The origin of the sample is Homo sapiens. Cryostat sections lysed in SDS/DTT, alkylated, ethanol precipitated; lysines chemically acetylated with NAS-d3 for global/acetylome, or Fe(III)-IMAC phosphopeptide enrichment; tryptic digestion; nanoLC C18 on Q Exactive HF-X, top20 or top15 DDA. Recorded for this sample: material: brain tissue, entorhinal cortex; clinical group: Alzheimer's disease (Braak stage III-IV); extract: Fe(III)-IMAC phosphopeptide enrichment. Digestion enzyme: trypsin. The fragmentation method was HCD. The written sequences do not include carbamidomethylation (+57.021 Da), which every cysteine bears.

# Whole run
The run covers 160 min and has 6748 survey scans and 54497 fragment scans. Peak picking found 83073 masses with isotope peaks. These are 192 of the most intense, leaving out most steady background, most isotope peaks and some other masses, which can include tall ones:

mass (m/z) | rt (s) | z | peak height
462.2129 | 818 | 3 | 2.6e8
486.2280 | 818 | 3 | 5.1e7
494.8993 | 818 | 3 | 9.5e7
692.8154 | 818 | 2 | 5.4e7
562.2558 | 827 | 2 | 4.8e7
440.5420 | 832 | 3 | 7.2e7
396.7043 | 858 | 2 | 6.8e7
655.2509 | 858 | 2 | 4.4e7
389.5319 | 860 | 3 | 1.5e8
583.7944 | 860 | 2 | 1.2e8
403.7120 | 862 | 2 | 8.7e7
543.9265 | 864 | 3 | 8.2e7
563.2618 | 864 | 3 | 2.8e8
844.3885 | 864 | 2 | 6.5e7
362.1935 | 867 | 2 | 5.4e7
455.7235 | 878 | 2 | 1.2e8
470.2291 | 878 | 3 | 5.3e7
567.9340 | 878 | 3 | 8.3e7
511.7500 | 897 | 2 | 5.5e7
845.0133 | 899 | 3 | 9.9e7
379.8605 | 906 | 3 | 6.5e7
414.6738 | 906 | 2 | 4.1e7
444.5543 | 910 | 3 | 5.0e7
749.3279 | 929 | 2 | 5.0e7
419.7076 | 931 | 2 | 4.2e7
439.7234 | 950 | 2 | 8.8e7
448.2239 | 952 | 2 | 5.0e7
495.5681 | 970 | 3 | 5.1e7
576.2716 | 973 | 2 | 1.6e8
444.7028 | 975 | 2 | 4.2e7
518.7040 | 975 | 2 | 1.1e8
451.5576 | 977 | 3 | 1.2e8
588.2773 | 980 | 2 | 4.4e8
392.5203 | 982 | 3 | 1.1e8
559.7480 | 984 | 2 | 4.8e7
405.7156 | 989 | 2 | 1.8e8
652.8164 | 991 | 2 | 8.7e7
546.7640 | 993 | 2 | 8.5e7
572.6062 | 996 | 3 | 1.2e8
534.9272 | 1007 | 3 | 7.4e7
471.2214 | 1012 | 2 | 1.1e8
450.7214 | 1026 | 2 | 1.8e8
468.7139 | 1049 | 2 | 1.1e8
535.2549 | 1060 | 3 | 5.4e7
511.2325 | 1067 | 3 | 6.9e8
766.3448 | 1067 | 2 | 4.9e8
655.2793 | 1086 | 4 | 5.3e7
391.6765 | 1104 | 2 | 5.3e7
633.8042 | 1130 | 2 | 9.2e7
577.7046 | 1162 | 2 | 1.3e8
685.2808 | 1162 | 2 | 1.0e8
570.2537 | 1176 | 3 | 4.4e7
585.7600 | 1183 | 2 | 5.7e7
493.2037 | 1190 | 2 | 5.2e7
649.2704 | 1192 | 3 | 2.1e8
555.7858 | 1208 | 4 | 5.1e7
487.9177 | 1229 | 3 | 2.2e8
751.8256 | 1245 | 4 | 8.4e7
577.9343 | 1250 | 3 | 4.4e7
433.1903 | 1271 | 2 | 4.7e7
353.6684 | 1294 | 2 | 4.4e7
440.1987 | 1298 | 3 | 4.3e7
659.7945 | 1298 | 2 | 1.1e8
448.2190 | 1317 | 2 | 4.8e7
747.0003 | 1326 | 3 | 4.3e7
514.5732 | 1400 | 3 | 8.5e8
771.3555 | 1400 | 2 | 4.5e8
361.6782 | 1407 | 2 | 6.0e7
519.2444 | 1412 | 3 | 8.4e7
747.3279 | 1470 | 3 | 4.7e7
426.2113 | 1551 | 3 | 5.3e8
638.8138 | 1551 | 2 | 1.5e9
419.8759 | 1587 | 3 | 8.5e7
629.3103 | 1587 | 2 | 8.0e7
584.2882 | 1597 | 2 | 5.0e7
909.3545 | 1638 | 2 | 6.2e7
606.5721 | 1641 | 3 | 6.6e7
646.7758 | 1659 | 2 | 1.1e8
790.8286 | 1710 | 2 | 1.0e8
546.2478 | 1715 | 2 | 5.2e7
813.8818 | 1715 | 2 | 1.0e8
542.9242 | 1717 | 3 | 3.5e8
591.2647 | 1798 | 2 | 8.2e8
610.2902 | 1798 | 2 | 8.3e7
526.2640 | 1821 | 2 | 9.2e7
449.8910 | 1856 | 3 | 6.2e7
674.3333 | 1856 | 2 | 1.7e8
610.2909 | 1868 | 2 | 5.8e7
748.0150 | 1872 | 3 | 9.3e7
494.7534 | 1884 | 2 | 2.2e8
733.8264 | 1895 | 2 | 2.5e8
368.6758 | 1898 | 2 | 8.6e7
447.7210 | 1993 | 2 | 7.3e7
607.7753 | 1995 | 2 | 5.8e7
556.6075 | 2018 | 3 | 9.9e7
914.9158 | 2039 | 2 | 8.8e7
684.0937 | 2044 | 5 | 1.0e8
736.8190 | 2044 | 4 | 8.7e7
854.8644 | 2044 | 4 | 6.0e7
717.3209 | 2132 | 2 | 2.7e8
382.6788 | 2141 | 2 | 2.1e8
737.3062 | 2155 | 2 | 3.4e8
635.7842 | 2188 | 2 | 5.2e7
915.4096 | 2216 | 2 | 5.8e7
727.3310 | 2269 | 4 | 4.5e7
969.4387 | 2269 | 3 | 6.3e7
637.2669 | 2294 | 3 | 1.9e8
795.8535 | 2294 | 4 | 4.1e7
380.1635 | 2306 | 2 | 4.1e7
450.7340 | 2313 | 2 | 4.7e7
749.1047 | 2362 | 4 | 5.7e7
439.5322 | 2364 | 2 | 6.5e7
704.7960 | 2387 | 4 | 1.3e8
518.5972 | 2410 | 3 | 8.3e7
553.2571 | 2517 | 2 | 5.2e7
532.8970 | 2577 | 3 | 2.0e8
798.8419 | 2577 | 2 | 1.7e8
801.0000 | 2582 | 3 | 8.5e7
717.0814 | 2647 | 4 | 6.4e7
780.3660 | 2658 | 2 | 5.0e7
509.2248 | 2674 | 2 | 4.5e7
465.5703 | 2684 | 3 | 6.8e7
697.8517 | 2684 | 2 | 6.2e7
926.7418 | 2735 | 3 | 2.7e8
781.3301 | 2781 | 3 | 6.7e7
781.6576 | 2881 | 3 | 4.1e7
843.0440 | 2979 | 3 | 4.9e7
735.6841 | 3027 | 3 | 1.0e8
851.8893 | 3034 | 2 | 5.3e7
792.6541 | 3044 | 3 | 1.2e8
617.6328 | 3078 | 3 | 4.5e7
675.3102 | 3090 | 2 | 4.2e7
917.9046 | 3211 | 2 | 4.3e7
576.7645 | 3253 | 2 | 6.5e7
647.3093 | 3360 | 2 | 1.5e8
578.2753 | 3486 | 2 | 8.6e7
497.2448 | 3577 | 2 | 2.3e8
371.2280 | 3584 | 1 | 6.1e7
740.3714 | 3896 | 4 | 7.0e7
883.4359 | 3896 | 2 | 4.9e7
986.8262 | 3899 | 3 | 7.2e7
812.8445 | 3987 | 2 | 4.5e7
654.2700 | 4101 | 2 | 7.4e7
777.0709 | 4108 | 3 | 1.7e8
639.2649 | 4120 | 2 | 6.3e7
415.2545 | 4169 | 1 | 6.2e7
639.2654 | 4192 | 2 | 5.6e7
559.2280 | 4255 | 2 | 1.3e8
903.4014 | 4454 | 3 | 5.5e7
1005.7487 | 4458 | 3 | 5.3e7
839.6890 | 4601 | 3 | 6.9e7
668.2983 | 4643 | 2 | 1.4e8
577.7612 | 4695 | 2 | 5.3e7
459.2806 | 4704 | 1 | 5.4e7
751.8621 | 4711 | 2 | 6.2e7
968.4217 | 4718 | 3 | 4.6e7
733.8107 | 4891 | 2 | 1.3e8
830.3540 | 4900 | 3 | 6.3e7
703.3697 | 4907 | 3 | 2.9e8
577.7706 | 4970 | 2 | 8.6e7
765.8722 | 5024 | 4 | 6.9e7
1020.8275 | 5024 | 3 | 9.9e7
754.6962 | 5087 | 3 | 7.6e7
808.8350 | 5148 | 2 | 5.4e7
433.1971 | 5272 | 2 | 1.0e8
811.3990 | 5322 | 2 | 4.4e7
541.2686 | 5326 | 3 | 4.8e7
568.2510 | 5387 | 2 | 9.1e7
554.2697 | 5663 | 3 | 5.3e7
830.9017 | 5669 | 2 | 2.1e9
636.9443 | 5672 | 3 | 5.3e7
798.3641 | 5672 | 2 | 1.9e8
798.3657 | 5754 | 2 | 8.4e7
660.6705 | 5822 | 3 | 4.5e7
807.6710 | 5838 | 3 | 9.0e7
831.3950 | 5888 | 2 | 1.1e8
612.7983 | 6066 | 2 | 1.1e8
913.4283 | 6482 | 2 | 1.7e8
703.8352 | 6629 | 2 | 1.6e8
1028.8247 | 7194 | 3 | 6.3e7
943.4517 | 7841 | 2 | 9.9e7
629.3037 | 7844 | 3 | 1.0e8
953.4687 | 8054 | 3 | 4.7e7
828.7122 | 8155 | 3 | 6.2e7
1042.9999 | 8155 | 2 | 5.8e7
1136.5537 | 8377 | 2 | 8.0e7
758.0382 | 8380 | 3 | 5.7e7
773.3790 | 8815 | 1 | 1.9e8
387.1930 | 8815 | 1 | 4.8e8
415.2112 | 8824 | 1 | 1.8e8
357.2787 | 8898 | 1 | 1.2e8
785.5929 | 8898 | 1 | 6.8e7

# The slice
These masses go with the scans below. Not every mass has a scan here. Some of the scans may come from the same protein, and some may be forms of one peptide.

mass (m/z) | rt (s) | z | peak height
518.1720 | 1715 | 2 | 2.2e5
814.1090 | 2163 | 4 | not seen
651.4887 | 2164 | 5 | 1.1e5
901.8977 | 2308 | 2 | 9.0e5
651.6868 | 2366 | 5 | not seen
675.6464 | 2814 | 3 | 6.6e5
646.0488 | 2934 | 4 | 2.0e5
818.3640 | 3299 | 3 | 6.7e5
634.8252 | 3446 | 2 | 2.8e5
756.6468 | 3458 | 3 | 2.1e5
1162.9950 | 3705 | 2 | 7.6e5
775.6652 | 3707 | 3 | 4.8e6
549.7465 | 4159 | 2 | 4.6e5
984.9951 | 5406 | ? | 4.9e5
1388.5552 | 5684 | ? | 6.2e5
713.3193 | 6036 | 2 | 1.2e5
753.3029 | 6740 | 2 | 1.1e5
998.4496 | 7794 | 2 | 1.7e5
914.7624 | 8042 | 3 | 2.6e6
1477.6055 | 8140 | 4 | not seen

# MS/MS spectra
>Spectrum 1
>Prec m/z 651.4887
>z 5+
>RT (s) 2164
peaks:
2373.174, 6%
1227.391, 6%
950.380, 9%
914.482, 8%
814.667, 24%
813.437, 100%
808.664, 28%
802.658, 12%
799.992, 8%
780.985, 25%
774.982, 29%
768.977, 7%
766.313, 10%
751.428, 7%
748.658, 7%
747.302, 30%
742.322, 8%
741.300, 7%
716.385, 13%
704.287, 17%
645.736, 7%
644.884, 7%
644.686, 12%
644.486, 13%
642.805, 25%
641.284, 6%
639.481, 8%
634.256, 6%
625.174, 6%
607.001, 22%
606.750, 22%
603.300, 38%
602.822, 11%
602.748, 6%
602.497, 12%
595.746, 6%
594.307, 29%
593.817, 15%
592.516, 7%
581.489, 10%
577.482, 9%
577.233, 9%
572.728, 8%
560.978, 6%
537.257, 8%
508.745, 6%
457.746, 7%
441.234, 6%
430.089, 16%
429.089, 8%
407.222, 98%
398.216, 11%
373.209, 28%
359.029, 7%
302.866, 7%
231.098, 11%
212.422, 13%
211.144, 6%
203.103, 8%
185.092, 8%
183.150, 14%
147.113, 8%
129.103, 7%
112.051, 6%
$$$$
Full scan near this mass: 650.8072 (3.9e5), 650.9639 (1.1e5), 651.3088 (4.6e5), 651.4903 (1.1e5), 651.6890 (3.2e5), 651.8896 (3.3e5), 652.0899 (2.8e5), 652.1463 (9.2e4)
Call: TEEERT(+79.97)PNHDGGKHTEPNETTPLTEPEK
Certainty: fair
Next best: T(+79.97)EEERTPNHDGGKHTEPNETTPLTEPEK (speculative); TEEERTPNHDGGKHT(+79.97)EPNETTPLTEPEK (speculative)
Peak assignments (first sequence):
147.113	y1
373.209	y3
603.300	y5
716.385	y6
813.437	y7
407.222	y7++
914.482	y8
457.746	y8++
231.098	b2
766.313	b13++
129.103	y1-H2O
398.216	y7-H2O++
203.103	a2
441.234	int. PLTE

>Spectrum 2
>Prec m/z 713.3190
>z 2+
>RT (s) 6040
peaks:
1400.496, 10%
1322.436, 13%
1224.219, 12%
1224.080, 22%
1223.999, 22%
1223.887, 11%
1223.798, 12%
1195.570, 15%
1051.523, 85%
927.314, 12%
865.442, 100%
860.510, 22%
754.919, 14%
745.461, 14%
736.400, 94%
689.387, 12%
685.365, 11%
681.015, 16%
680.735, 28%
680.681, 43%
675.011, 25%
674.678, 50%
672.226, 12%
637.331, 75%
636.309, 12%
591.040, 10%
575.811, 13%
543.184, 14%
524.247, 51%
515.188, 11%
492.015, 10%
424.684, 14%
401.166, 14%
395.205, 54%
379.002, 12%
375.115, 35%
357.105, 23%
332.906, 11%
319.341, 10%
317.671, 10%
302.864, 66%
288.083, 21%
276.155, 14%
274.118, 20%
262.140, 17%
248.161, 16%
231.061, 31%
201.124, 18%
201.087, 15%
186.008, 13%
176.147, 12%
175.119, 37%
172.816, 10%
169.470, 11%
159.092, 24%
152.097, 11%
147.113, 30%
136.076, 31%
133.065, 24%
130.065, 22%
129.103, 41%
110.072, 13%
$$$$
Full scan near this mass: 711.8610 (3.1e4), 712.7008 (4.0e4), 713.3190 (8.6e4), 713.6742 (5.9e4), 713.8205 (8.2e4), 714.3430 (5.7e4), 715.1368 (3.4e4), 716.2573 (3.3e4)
Call: DDGSWEVIEGYR
Certainty: firm
Peak assignments:
175.119	y1
395.205	y3
524.247	y4
637.331	y5
736.400	y6
865.442	y7
1051.523	y8
1195.570	y10
231.061	b2
288.083	b3
375.115	b4
357.105	b4-H2O
543.184	b5-H2O
672.226	b6-H2O
274.118	int. SW
136.076	Imm-Y
159.092	Imm-W

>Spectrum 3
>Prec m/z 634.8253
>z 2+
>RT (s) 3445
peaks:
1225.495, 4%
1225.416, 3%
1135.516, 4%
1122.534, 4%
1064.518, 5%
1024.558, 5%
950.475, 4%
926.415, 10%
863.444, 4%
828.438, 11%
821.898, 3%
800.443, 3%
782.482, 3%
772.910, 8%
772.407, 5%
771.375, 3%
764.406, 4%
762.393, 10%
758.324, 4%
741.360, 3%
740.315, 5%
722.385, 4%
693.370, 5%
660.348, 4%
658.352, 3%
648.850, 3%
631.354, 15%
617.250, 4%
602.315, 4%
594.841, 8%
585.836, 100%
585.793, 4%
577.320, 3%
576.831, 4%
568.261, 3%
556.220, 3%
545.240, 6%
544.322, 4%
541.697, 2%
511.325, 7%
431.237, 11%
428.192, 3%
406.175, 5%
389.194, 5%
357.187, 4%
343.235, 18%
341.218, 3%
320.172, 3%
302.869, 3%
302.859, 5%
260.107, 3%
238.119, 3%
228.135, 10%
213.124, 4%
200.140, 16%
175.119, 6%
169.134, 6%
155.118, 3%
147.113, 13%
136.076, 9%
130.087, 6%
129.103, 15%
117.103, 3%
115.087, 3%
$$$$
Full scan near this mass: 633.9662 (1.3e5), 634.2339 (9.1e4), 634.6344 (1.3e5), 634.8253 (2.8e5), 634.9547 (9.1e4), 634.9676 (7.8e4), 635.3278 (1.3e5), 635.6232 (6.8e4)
Call: RYS(+79.97)ASLPAPVK
Certainty: firm
Peak assignments:
147.113	y1
343.235	y3
511.325	y5
782.482	y8
320.172	b2
758.324	b6
428.192	b7++
926.415	b8
1122.534	b10
129.103	y1-H2O
130.087	y1-NH3
389.194	b3-H3PO4
660.348	b6-H3PO4
740.315	b6-H2O
828.438	b8-H3PO4
1024.558	b10-H3PO4
585.836	parent-H3PO4++
136.076	Imm-Y

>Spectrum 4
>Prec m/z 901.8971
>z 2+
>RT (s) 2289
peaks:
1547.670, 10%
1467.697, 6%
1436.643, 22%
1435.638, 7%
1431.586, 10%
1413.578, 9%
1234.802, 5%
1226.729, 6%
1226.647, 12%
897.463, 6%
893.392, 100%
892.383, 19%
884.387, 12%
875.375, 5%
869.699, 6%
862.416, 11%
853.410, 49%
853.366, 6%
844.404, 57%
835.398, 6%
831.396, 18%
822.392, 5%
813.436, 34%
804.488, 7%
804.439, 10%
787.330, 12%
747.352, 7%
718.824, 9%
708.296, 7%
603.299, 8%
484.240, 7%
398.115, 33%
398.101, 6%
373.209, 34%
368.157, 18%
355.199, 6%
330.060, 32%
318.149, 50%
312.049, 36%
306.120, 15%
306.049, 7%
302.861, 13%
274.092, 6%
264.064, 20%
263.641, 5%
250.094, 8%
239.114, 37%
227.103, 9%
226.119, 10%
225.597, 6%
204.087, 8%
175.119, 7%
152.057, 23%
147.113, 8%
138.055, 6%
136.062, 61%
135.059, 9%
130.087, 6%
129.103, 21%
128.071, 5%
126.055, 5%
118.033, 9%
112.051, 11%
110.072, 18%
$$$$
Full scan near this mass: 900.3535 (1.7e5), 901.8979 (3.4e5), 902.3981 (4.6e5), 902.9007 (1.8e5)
Call: HTEPNETT(+79.97)PLTEPEK
Certainty: tentative
Next best: HTEPNET(+79.97)TPLTEPEK (speculative)
Peak assignments (first sequence):
147.113	y1
373.209	y3
603.299	y5
813.436	y7
1435.638	y12
239.114	b2
368.157	b3
708.296	b6
129.103	y1-H2O
130.087	y1-NH3
355.199	y3-H2O
484.240	y4-H2O
892.383	b8-H3PO4
893.392	parent-NH3++
110.072	Imm-H

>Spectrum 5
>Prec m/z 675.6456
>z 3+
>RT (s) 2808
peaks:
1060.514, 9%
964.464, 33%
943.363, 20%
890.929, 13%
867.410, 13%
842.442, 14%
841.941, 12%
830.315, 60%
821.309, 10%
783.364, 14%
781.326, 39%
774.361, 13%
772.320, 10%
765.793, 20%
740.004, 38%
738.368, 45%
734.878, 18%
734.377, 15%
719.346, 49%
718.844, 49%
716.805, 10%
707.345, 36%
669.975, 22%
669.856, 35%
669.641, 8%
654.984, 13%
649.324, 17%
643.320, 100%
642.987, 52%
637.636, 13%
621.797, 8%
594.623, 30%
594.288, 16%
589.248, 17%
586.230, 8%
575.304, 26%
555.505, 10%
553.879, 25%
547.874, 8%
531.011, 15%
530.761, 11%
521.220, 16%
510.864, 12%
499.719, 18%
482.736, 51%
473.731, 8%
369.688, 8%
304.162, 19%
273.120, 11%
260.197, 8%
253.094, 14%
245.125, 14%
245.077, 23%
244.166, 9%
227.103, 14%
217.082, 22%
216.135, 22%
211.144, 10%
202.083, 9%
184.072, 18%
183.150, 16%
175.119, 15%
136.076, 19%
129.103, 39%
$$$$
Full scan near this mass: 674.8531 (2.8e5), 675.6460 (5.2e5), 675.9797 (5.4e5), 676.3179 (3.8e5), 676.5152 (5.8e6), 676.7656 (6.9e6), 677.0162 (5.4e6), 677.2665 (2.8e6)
Call: DESKEPIVEVRT(+79.97)EEER
Certainty: good
Peak assignments:
175.119	y1
304.162	y2
499.719	y7++
718.844	y11++
783.364	y12++
890.929	y14++
594.288	y14+++
245.077	b2
589.248	b5
669.856	y11-H3PO4++
734.377	y12-H3PO4++
774.361	y12-H2O++
841.941	y14-H3PO4++
217.082	a2
642.987	parent-H3PO4+++
669.641	parent-H2O+++
669.975	parent-NH3+++
594.623	y14+++ M+1
643.320	parent-H3PO4+++ M+1
719.346	y11++ M+1
734.878	y12-H3PO4++ M+1
842.442	y14-H3PO4++ M+1

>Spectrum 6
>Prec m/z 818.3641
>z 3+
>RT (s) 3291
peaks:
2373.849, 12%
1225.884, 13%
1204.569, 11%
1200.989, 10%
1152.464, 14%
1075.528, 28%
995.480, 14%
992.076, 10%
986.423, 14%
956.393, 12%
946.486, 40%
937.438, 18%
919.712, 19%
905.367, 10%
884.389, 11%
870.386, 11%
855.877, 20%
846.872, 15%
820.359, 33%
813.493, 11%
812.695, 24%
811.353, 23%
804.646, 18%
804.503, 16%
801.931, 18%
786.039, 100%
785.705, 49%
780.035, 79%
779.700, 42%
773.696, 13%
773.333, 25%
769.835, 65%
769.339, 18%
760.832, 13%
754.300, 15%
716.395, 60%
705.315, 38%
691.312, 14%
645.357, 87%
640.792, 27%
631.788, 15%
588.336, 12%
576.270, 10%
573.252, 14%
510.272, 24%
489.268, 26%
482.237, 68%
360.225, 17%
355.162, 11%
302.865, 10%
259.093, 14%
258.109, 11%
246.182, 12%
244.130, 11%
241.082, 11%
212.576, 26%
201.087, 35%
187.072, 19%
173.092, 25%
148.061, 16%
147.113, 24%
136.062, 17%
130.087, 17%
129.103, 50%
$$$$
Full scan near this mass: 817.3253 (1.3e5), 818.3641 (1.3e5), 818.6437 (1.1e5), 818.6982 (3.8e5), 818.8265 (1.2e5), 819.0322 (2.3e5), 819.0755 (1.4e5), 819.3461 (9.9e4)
Call: KSEHPESSLS(+79.97)SEEETAGVENVK
Certainty: tentative
Next best: KSEHPESSLSS(+79.97)EEETAGVENVK (speculative)
Peak assignments (first sequence):
147.113	y1
246.182	y2
360.225	y3
489.268	y4
588.336	y5
645.357	y6
716.395	y7
946.486	y9
1075.528	y10
1204.569	y11
986.423	y18++
173.092	b3++
482.237	b4
995.480	b9
754.300	b13++
129.103	y1-H2O
130.087	y1-NH3
937.438	y18-H3PO4++
691.312	b6-NH3
576.270	b11-H3PO4++
640.792	b12-H3PO4++
705.315	b13-H3PO4++
769.835	b14-H3PO4++
820.359	b15-H3PO4++
855.877	b16-H3PO4++
884.389	b17-H3PO4++
785.705	parent-H3PO4+++
812.695	parent-NH3+++
241.082	int. EE-H2O
259.093	int. EE
786.039	parent-H3PO4+++ M+1

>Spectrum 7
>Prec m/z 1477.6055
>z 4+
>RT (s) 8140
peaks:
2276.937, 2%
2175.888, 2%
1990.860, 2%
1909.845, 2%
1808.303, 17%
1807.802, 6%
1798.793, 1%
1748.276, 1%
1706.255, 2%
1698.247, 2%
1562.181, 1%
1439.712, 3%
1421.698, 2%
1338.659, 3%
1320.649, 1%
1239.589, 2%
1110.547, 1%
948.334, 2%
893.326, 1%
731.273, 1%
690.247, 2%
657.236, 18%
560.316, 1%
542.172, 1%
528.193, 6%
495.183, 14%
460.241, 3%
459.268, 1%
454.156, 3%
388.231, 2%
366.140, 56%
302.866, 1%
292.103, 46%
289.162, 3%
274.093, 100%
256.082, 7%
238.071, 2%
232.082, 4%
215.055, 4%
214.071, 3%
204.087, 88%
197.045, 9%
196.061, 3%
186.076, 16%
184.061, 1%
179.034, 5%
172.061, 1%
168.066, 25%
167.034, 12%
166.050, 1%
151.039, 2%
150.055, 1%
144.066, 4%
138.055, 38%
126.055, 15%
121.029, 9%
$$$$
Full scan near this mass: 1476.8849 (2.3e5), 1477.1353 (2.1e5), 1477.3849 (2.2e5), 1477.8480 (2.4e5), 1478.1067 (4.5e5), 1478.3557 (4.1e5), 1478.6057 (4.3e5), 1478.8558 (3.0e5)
Call: IYNTPSASYLEVTPDSENDFGNYN(+2495.87)CTAVNR
Certainty: good
Peak assignments:
289.162	y2
388.231	y3
459.268	y4
560.316	y5
1110.547	b10
1239.589	b11
1338.659	b12
1439.712	b13
1320.649	b12-H2O
1421.698	b13-H2O
138.055	HexNAc fragment oxonium
144.066	HexNAc fragment oxonium
168.066	HexNAc-2H2O oxonium
186.076	HexNAc-H2O oxonium
204.087	HexNAc oxonium
274.093	NeuAc-H2O oxonium
292.103	NeuAc oxonium
366.140	HexHexNAc oxonium
528.193	Hex2HexNAc oxonium
657.236	HexHexNAcNeuAc oxonium
1706.255	Y0++
1807.802	Y1++
1808.303	Y1++ M+1

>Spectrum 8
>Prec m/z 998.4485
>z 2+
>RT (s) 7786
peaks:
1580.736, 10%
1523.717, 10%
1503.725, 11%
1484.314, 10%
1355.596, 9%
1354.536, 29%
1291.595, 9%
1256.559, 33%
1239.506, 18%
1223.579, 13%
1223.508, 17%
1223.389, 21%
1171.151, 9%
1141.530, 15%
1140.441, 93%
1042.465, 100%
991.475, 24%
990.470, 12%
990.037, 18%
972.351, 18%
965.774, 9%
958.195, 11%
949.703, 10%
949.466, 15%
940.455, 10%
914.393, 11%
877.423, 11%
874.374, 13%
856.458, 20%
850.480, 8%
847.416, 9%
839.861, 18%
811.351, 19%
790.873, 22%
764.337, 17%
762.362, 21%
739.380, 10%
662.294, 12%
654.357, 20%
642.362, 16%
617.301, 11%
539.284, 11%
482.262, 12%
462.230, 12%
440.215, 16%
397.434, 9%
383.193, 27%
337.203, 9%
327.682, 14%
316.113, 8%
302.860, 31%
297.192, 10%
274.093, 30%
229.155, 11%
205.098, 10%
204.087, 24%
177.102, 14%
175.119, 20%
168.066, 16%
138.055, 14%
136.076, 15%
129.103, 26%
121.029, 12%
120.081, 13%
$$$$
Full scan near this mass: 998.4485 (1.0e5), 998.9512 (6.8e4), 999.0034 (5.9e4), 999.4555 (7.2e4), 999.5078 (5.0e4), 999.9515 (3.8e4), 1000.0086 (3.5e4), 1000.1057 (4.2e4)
Call: GFIGPGIDVPAPDMS(+79.97)TGER
Certainty: firm
Peak assignments:
175.119	y1
462.230	y4
972.351	y8
1140.441	y10
1239.506	y11
1354.536	y12
811.351	y15++
839.861	y16++
205.098	b2
642.362	b7
856.458	b9
662.294	y6-H3PO4
874.374	y8-H3PO4
1042.465	y10-H3PO4
1141.530	y11-H3PO4
1256.559	y12-H3PO4
1523.717	y15-H3PO4
762.362	y15-H3PO4++
1580.736	y16-H3PO4
790.873	y16-H3PO4++
847.416	y17-H3PO4++
739.380	b8-H2O
177.102	a2
949.466	parent-H3PO4++
383.193	int. PGID
482.262	int. PGIDV
120.081	Imm-F

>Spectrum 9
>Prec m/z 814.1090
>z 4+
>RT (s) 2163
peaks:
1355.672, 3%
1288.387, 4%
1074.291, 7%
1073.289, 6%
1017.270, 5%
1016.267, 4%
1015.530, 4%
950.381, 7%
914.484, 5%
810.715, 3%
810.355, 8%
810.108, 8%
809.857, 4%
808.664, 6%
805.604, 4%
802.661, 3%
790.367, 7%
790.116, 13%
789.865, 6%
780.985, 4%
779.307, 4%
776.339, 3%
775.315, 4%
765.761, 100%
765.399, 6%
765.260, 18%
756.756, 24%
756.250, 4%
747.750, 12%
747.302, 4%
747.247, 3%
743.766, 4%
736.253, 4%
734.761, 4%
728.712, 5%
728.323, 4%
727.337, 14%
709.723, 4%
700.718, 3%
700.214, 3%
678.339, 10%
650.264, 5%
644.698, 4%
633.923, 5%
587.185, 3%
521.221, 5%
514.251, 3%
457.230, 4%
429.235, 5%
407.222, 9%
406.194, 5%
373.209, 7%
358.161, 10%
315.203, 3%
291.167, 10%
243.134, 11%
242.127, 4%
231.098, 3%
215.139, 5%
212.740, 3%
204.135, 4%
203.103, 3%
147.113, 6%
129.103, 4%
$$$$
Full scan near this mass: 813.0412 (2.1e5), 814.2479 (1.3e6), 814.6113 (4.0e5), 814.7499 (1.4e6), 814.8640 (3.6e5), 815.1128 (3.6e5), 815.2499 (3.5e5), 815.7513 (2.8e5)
Call: TEEERT(+79.97)PNHDGGKHTEPNETTPLTEPEK
Certainty: tentative
Next best: TEEERTPNHDGGKHT(+79.97)EPNETTPLTEPEK (speculative); T(+79.97)EEERTPNHDGGKHTEPNETTPLTEPEK (speculative)
Peak assignments (first sequence):
147.113	y1
373.209	y3
407.222	y7++
914.484	y8
1015.530	y9
1355.672	y12
678.339	y12++
231.098	b2
129.103	y1-H2O
728.323	b6-H3PO4
203.103	a2
809.857	parent-NH3++++
810.108	parent-NH3++++ M+1
810.355	parent-NH3++++ M+2

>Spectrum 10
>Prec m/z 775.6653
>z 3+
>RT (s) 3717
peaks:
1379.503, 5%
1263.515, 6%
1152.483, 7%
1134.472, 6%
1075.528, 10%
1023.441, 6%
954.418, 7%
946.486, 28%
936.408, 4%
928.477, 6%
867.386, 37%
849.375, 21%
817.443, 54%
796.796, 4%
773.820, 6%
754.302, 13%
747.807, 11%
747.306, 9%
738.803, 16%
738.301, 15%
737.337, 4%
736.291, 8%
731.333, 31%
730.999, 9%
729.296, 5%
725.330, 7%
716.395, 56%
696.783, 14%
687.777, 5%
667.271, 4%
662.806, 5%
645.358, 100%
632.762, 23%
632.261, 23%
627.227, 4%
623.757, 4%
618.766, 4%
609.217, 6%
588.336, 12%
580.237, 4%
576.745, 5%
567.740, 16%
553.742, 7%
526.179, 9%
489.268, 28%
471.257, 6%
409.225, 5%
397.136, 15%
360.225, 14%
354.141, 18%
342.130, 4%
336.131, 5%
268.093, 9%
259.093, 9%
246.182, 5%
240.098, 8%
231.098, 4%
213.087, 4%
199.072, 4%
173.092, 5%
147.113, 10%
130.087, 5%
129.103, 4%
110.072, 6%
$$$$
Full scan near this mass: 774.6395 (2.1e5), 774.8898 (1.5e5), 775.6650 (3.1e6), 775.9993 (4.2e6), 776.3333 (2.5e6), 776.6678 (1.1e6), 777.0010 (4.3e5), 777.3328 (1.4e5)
Call: SEHPESSLSS(+79.97)EEETAGVENVK
Certainty: good
Peak assignments:
147.113	y1
246.182	y2
360.225	y3
489.268	y4
588.336	y5
645.358	y6
716.395	y7
817.443	y8
409.225	y8++
946.486	y9
1075.528	y10
354.141	b3
580.237	b5
667.271	b6
754.302	b7
867.386	b8
954.418	b9
1379.503	b12
129.103	y1-H2O
130.087	y1-NH3
471.257	y4-H2O
928.477	y9-H2O
199.072	b2-H2O
336.131	b3-H2O
736.291	b7-H2O
849.375	b8-H2O
936.408	b9-H2O
1023.441	b10-H3PO4
1152.483	b11-H3PO4
576.745	b11-H3PO4++
173.092	int. TA
213.087	int. ET-H2O
231.098	int. ET
259.093	int. EE
110.072	Imm-H

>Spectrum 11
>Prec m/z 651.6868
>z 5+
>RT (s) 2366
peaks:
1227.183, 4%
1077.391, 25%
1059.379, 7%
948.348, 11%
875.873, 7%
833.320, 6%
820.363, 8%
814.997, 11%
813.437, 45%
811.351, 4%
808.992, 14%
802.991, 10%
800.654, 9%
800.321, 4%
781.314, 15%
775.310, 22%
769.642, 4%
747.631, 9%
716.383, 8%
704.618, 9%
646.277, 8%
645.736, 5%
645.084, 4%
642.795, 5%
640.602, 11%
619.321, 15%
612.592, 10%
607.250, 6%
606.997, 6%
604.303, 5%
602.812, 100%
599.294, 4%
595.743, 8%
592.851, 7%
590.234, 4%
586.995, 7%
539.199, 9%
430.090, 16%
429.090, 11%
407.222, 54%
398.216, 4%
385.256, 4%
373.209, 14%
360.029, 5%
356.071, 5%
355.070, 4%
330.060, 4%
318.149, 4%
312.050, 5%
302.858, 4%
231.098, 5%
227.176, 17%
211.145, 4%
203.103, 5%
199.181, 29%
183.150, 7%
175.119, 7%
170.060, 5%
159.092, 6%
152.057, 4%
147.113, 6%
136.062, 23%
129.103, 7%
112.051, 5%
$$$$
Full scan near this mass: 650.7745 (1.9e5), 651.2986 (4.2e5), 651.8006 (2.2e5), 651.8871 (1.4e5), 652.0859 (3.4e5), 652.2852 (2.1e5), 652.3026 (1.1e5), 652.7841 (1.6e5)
Call: TEEERT(+79.97)PN(+0.98)HDGGKHTEPNETTPLTEPEK
Certainty: tentative
Next best: TEEERT(+79.97)PNHDGGKHTEPN(+0.98)ETTPLTEPEK (speculative)
Peak assignments (first sequence):
147.113	y1
373.209	y3
716.383	y6
813.437	y7
407.222	y7++
231.098	b2
645.736	b10++
129.103	y1-H2O
398.216	y7-H2O++
203.103	a2

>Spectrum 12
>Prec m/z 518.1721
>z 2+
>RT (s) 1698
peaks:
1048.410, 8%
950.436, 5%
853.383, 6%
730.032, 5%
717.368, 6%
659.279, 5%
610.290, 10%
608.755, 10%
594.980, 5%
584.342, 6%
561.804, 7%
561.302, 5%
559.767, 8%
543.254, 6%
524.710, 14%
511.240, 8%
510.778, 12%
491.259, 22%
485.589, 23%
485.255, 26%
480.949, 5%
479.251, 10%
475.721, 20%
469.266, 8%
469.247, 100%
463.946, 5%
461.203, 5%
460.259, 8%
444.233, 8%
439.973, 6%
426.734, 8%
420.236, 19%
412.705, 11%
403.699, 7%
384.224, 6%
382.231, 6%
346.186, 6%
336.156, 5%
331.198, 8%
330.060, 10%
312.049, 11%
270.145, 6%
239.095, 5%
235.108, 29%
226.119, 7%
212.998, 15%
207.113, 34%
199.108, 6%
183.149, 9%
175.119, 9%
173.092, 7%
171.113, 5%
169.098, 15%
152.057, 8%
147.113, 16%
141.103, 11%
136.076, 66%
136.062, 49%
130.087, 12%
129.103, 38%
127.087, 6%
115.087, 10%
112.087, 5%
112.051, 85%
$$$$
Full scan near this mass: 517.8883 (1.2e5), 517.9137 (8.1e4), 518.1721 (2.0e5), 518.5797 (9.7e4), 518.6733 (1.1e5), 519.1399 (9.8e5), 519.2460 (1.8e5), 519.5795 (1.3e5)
Call: not identified

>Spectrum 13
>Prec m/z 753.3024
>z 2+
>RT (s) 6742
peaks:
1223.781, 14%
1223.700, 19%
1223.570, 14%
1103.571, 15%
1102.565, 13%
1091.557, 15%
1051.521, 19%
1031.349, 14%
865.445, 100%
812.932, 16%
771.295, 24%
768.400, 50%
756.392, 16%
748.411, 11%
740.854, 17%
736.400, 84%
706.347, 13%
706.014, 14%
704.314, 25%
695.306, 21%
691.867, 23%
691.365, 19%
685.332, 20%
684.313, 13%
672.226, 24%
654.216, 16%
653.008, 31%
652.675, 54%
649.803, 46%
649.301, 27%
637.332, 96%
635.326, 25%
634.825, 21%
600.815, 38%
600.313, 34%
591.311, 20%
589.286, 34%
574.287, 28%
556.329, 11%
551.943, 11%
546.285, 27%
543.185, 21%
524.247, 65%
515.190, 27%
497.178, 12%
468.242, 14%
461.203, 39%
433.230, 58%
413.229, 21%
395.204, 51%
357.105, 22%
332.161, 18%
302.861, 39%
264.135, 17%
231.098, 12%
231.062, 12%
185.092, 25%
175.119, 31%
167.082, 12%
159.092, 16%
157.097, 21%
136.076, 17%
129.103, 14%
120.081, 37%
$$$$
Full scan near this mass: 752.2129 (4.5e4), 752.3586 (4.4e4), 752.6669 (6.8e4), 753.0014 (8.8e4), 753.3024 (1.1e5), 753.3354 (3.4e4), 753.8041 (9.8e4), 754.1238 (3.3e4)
Compared with scan 2, the neutral mass is about 79.97 Da heavier. Shared peaks include scan 2's b2, y1, y3, y4, y5, y6, y7 and y8.
Call: DDGS(+79.97)WEVIEGYR
Certainty: firm
Peak assignments:
175.119	y1
395.204	y3
524.247	y4
637.332	y5
736.400	y6
865.445	y7
1051.521	y8
231.062	b2
589.286	y10-H3PO4++
357.105	b4-H3PO4
543.185	b5-H3PO4
672.226	b6-H3PO4
771.295	b7-H3PO4
704.314	parent-H3PO4++
136.076	Imm-Y
159.092	Imm-W

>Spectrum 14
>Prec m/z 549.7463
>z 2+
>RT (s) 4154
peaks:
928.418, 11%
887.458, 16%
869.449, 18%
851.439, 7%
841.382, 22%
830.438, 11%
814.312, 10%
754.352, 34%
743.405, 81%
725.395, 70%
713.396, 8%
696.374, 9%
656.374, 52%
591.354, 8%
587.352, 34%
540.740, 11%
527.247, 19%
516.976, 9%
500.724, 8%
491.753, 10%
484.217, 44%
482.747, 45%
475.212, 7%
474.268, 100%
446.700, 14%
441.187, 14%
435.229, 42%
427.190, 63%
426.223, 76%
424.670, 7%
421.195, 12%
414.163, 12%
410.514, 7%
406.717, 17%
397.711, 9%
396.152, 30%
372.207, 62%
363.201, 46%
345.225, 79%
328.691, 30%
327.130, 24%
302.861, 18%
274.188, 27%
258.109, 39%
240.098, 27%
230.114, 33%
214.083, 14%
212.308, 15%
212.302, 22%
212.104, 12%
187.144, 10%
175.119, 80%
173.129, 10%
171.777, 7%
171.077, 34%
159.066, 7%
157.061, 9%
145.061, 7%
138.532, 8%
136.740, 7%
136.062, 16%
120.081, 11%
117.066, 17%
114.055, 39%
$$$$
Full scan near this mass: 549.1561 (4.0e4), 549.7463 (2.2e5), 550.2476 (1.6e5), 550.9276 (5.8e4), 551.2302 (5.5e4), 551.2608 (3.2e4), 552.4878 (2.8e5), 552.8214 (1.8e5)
Call: (+42.01)-AGSSS(+79.97)LEAVR
Certainty: firm
Peak assignments:
175.119	y1
274.188	y2
345.225	y3
474.268	y4
587.352	y5
754.352	y6
841.382	y7
421.195	y7++
928.418	y8
114.055	b1
171.077	b2
258.109	b3
656.374	y6-H3PO4
328.691	y6-H3PO4++
743.405	y7-H3PO4
372.207	y7-H3PO4++
830.438	y8-H3PO4
887.458	y9-H3PO4
484.217	y9-H2O++
240.098	b3-H2O
327.130	b4-H2O
414.163	b5-H3PO4
527.247	b6-H3PO4
230.114	a3
540.740	parent-H2O++
117.066	int. GS-CO
145.061	int. GS

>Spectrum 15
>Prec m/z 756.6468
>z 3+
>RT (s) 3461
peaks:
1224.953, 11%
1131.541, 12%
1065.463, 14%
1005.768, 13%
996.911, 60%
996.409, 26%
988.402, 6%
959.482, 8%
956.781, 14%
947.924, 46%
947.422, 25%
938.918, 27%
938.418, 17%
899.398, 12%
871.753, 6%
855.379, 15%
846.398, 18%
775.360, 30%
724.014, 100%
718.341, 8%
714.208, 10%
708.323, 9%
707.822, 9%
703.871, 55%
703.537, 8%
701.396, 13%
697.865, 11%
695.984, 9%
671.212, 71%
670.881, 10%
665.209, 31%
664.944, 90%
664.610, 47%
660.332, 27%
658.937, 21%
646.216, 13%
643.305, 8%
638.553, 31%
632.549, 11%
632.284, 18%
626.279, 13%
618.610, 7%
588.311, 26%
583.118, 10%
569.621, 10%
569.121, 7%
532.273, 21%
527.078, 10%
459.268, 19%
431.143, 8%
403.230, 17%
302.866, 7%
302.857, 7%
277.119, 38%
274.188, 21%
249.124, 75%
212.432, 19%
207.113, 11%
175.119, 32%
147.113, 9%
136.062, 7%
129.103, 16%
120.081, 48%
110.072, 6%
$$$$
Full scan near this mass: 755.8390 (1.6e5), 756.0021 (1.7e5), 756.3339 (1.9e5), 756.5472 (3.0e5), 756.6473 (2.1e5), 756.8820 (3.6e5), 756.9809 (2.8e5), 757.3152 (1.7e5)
Call: FEPSS(+79.97)DEHQGGSNDIEGINR
Certainty: fair
Next best: FEPSSDEHQGGS(+79.97)NDIEGINR (speculative)
Peak assignments (first sequence):
175.119	y1
459.268	y4
588.311	y5
701.396	y6
1131.541	y11
996.409	y18++
664.610	y18+++
277.119	b2
855.379	y16-H3PO4++
947.422	y18-H3PO4++
249.124	a2
110.072	Imm-H
120.081	Imm-F
664.944	y18+++ M+1
947.924	y18-H3PO4++ M+1
996.911	y18++ M+1

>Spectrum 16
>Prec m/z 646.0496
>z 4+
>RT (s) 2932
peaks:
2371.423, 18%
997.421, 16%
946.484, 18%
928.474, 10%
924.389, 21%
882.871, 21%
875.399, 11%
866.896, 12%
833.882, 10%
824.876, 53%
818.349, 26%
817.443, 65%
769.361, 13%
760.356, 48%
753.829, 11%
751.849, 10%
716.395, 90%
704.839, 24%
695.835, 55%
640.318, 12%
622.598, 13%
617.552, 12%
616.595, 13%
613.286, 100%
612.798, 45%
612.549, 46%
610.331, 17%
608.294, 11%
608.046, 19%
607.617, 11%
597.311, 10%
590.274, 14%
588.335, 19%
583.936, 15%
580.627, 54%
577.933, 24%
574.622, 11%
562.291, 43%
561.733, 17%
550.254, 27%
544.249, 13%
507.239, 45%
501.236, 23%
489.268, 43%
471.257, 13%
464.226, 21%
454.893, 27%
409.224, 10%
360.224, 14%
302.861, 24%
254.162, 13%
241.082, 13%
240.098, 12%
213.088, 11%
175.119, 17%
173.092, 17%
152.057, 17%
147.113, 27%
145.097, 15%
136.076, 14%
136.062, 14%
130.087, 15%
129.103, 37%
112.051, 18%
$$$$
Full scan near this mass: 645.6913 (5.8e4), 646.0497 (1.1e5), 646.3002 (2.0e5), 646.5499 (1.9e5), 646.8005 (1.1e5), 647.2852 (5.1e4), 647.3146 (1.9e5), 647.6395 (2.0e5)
Compared with scan 10, the neutral mass is about 256.20 Da heavier. The peaks in common include that scan's y1, y3, y4, y5, y7, y8, y8++ and y9. Shifted by that mass: scan 10's b3 to 610.331 (b5 here).
Call: KKSEHPESSLS(+79.97)SEEETAGVENVK
Certainty: tentative
Next best: KKSEHPESSLSS(+79.97)EEETAGVENVK (speculative); KKSEHPESS(+79.97)LSSEEETAGVENVK (speculative); KKSEHPES(+79.97)SLSSEEETAGVENVK (speculative)
Peak assignments (first sequence):
147.113	y1
360.224	y3
489.268	y4
588.335	y5
716.395	y7
817.443	y8
409.224	y8++
946.484	y9
129.103	b2++
610.331	b5
562.291	b10++
753.829	b13++
818.349	b14++
882.871	b15++
622.598	b16+++
997.421	b18++
130.087	y1-NH3
471.257	y4-H2O
928.474	y9-H2O
640.318	b12-H3PO4++
704.839	b13-H3PO4++
769.361	b14-H3PO4++
833.882	b15-H3PO4++
924.389	b16-H2O++

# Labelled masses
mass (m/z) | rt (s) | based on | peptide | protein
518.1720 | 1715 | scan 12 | unknown | -
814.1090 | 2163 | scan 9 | TEEERT(+79.97)PNHDGGKHTEPNETTPLTEPEK (site uncertain) | NCAM1
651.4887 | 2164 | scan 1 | TEEERT(+79.97)PNHDGGKHTEPNETTPLTEPEK (site uncertain) | NCAM1
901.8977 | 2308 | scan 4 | HTEPNETT(+79.97)PLTEPEK (site uncertain) | NCAM1
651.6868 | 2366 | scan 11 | TEEERT(+79.97)PN(+0.98)HDGGKHTEPNETTPLTEPEK (only a guess) | NCAM1, if the peptide is right
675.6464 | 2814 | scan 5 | DESKEPIVEVRT(+79.97)EEER | NCAM1
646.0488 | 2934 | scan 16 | KKSEHPESSLS(+79.97)SEEETAGVENVK (site uncertain) | PTPRN2
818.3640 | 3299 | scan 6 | KSEHPESSLS(+79.97)SEEETAGVENVK (site uncertain) | PTPRN2
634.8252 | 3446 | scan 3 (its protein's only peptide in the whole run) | RYS(+79.97)ASLPAPVK | TTC39B (rests on one peptide)
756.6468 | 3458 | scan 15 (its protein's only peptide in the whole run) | FEPSS(+79.97)DEHQGGSNDIEGINR (site uncertain) | TMEM132B (rests on one peptide)
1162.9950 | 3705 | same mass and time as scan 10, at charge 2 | SEHPESSLSS(+79.97)EEETAGVENVK | PTPRN2
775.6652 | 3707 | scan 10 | SEHPESSLSS(+79.97)EEETAGVENVK | PTPRN2
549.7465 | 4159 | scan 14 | (+42.01)-AGSSS(+79.97)LEAVR | a variant or close relative of TPM3
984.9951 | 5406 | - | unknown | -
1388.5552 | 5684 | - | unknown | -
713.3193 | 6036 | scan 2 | DDGSWEVIEGYR | GLUD1 (or a close relative)
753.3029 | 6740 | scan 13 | DDGS(+79.97)WEVIEGYR | GLUD1 (or a close relative)
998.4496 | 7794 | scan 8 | GFIGPGIDVPAPDMS(+79.97)TGER | GLUD1
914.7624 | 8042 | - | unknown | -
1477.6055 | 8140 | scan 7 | IYNTPSASYLEVTPDSENDFGNYN(+2495.87)CTAVNR | NCAM1

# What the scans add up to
- Scans 1, 4, 5, 7 and 9: 4 peptides of Neural cell adhesion molecule 1 (NCAM1, P13591). These scans cover residues 465-494 and 782-820 of its 858 residues. Scan 11 may belong here too.
- Scans 2, 8 and 13: 2 peptides of Glutamate dehydrogenase 1, mitochondrial (GLUD1, P00367). These scans cover residues 125-136 and 213-231 of its 558 residues. 1 of the peptides could also come from a close relative.
- Scans 6, 10 and 16: 3 peptides of Receptor-type tyrosine-protein phosphatase N2 (PTPRN2, Q92932). These scans cover residues 426-448 of its 1015 residues.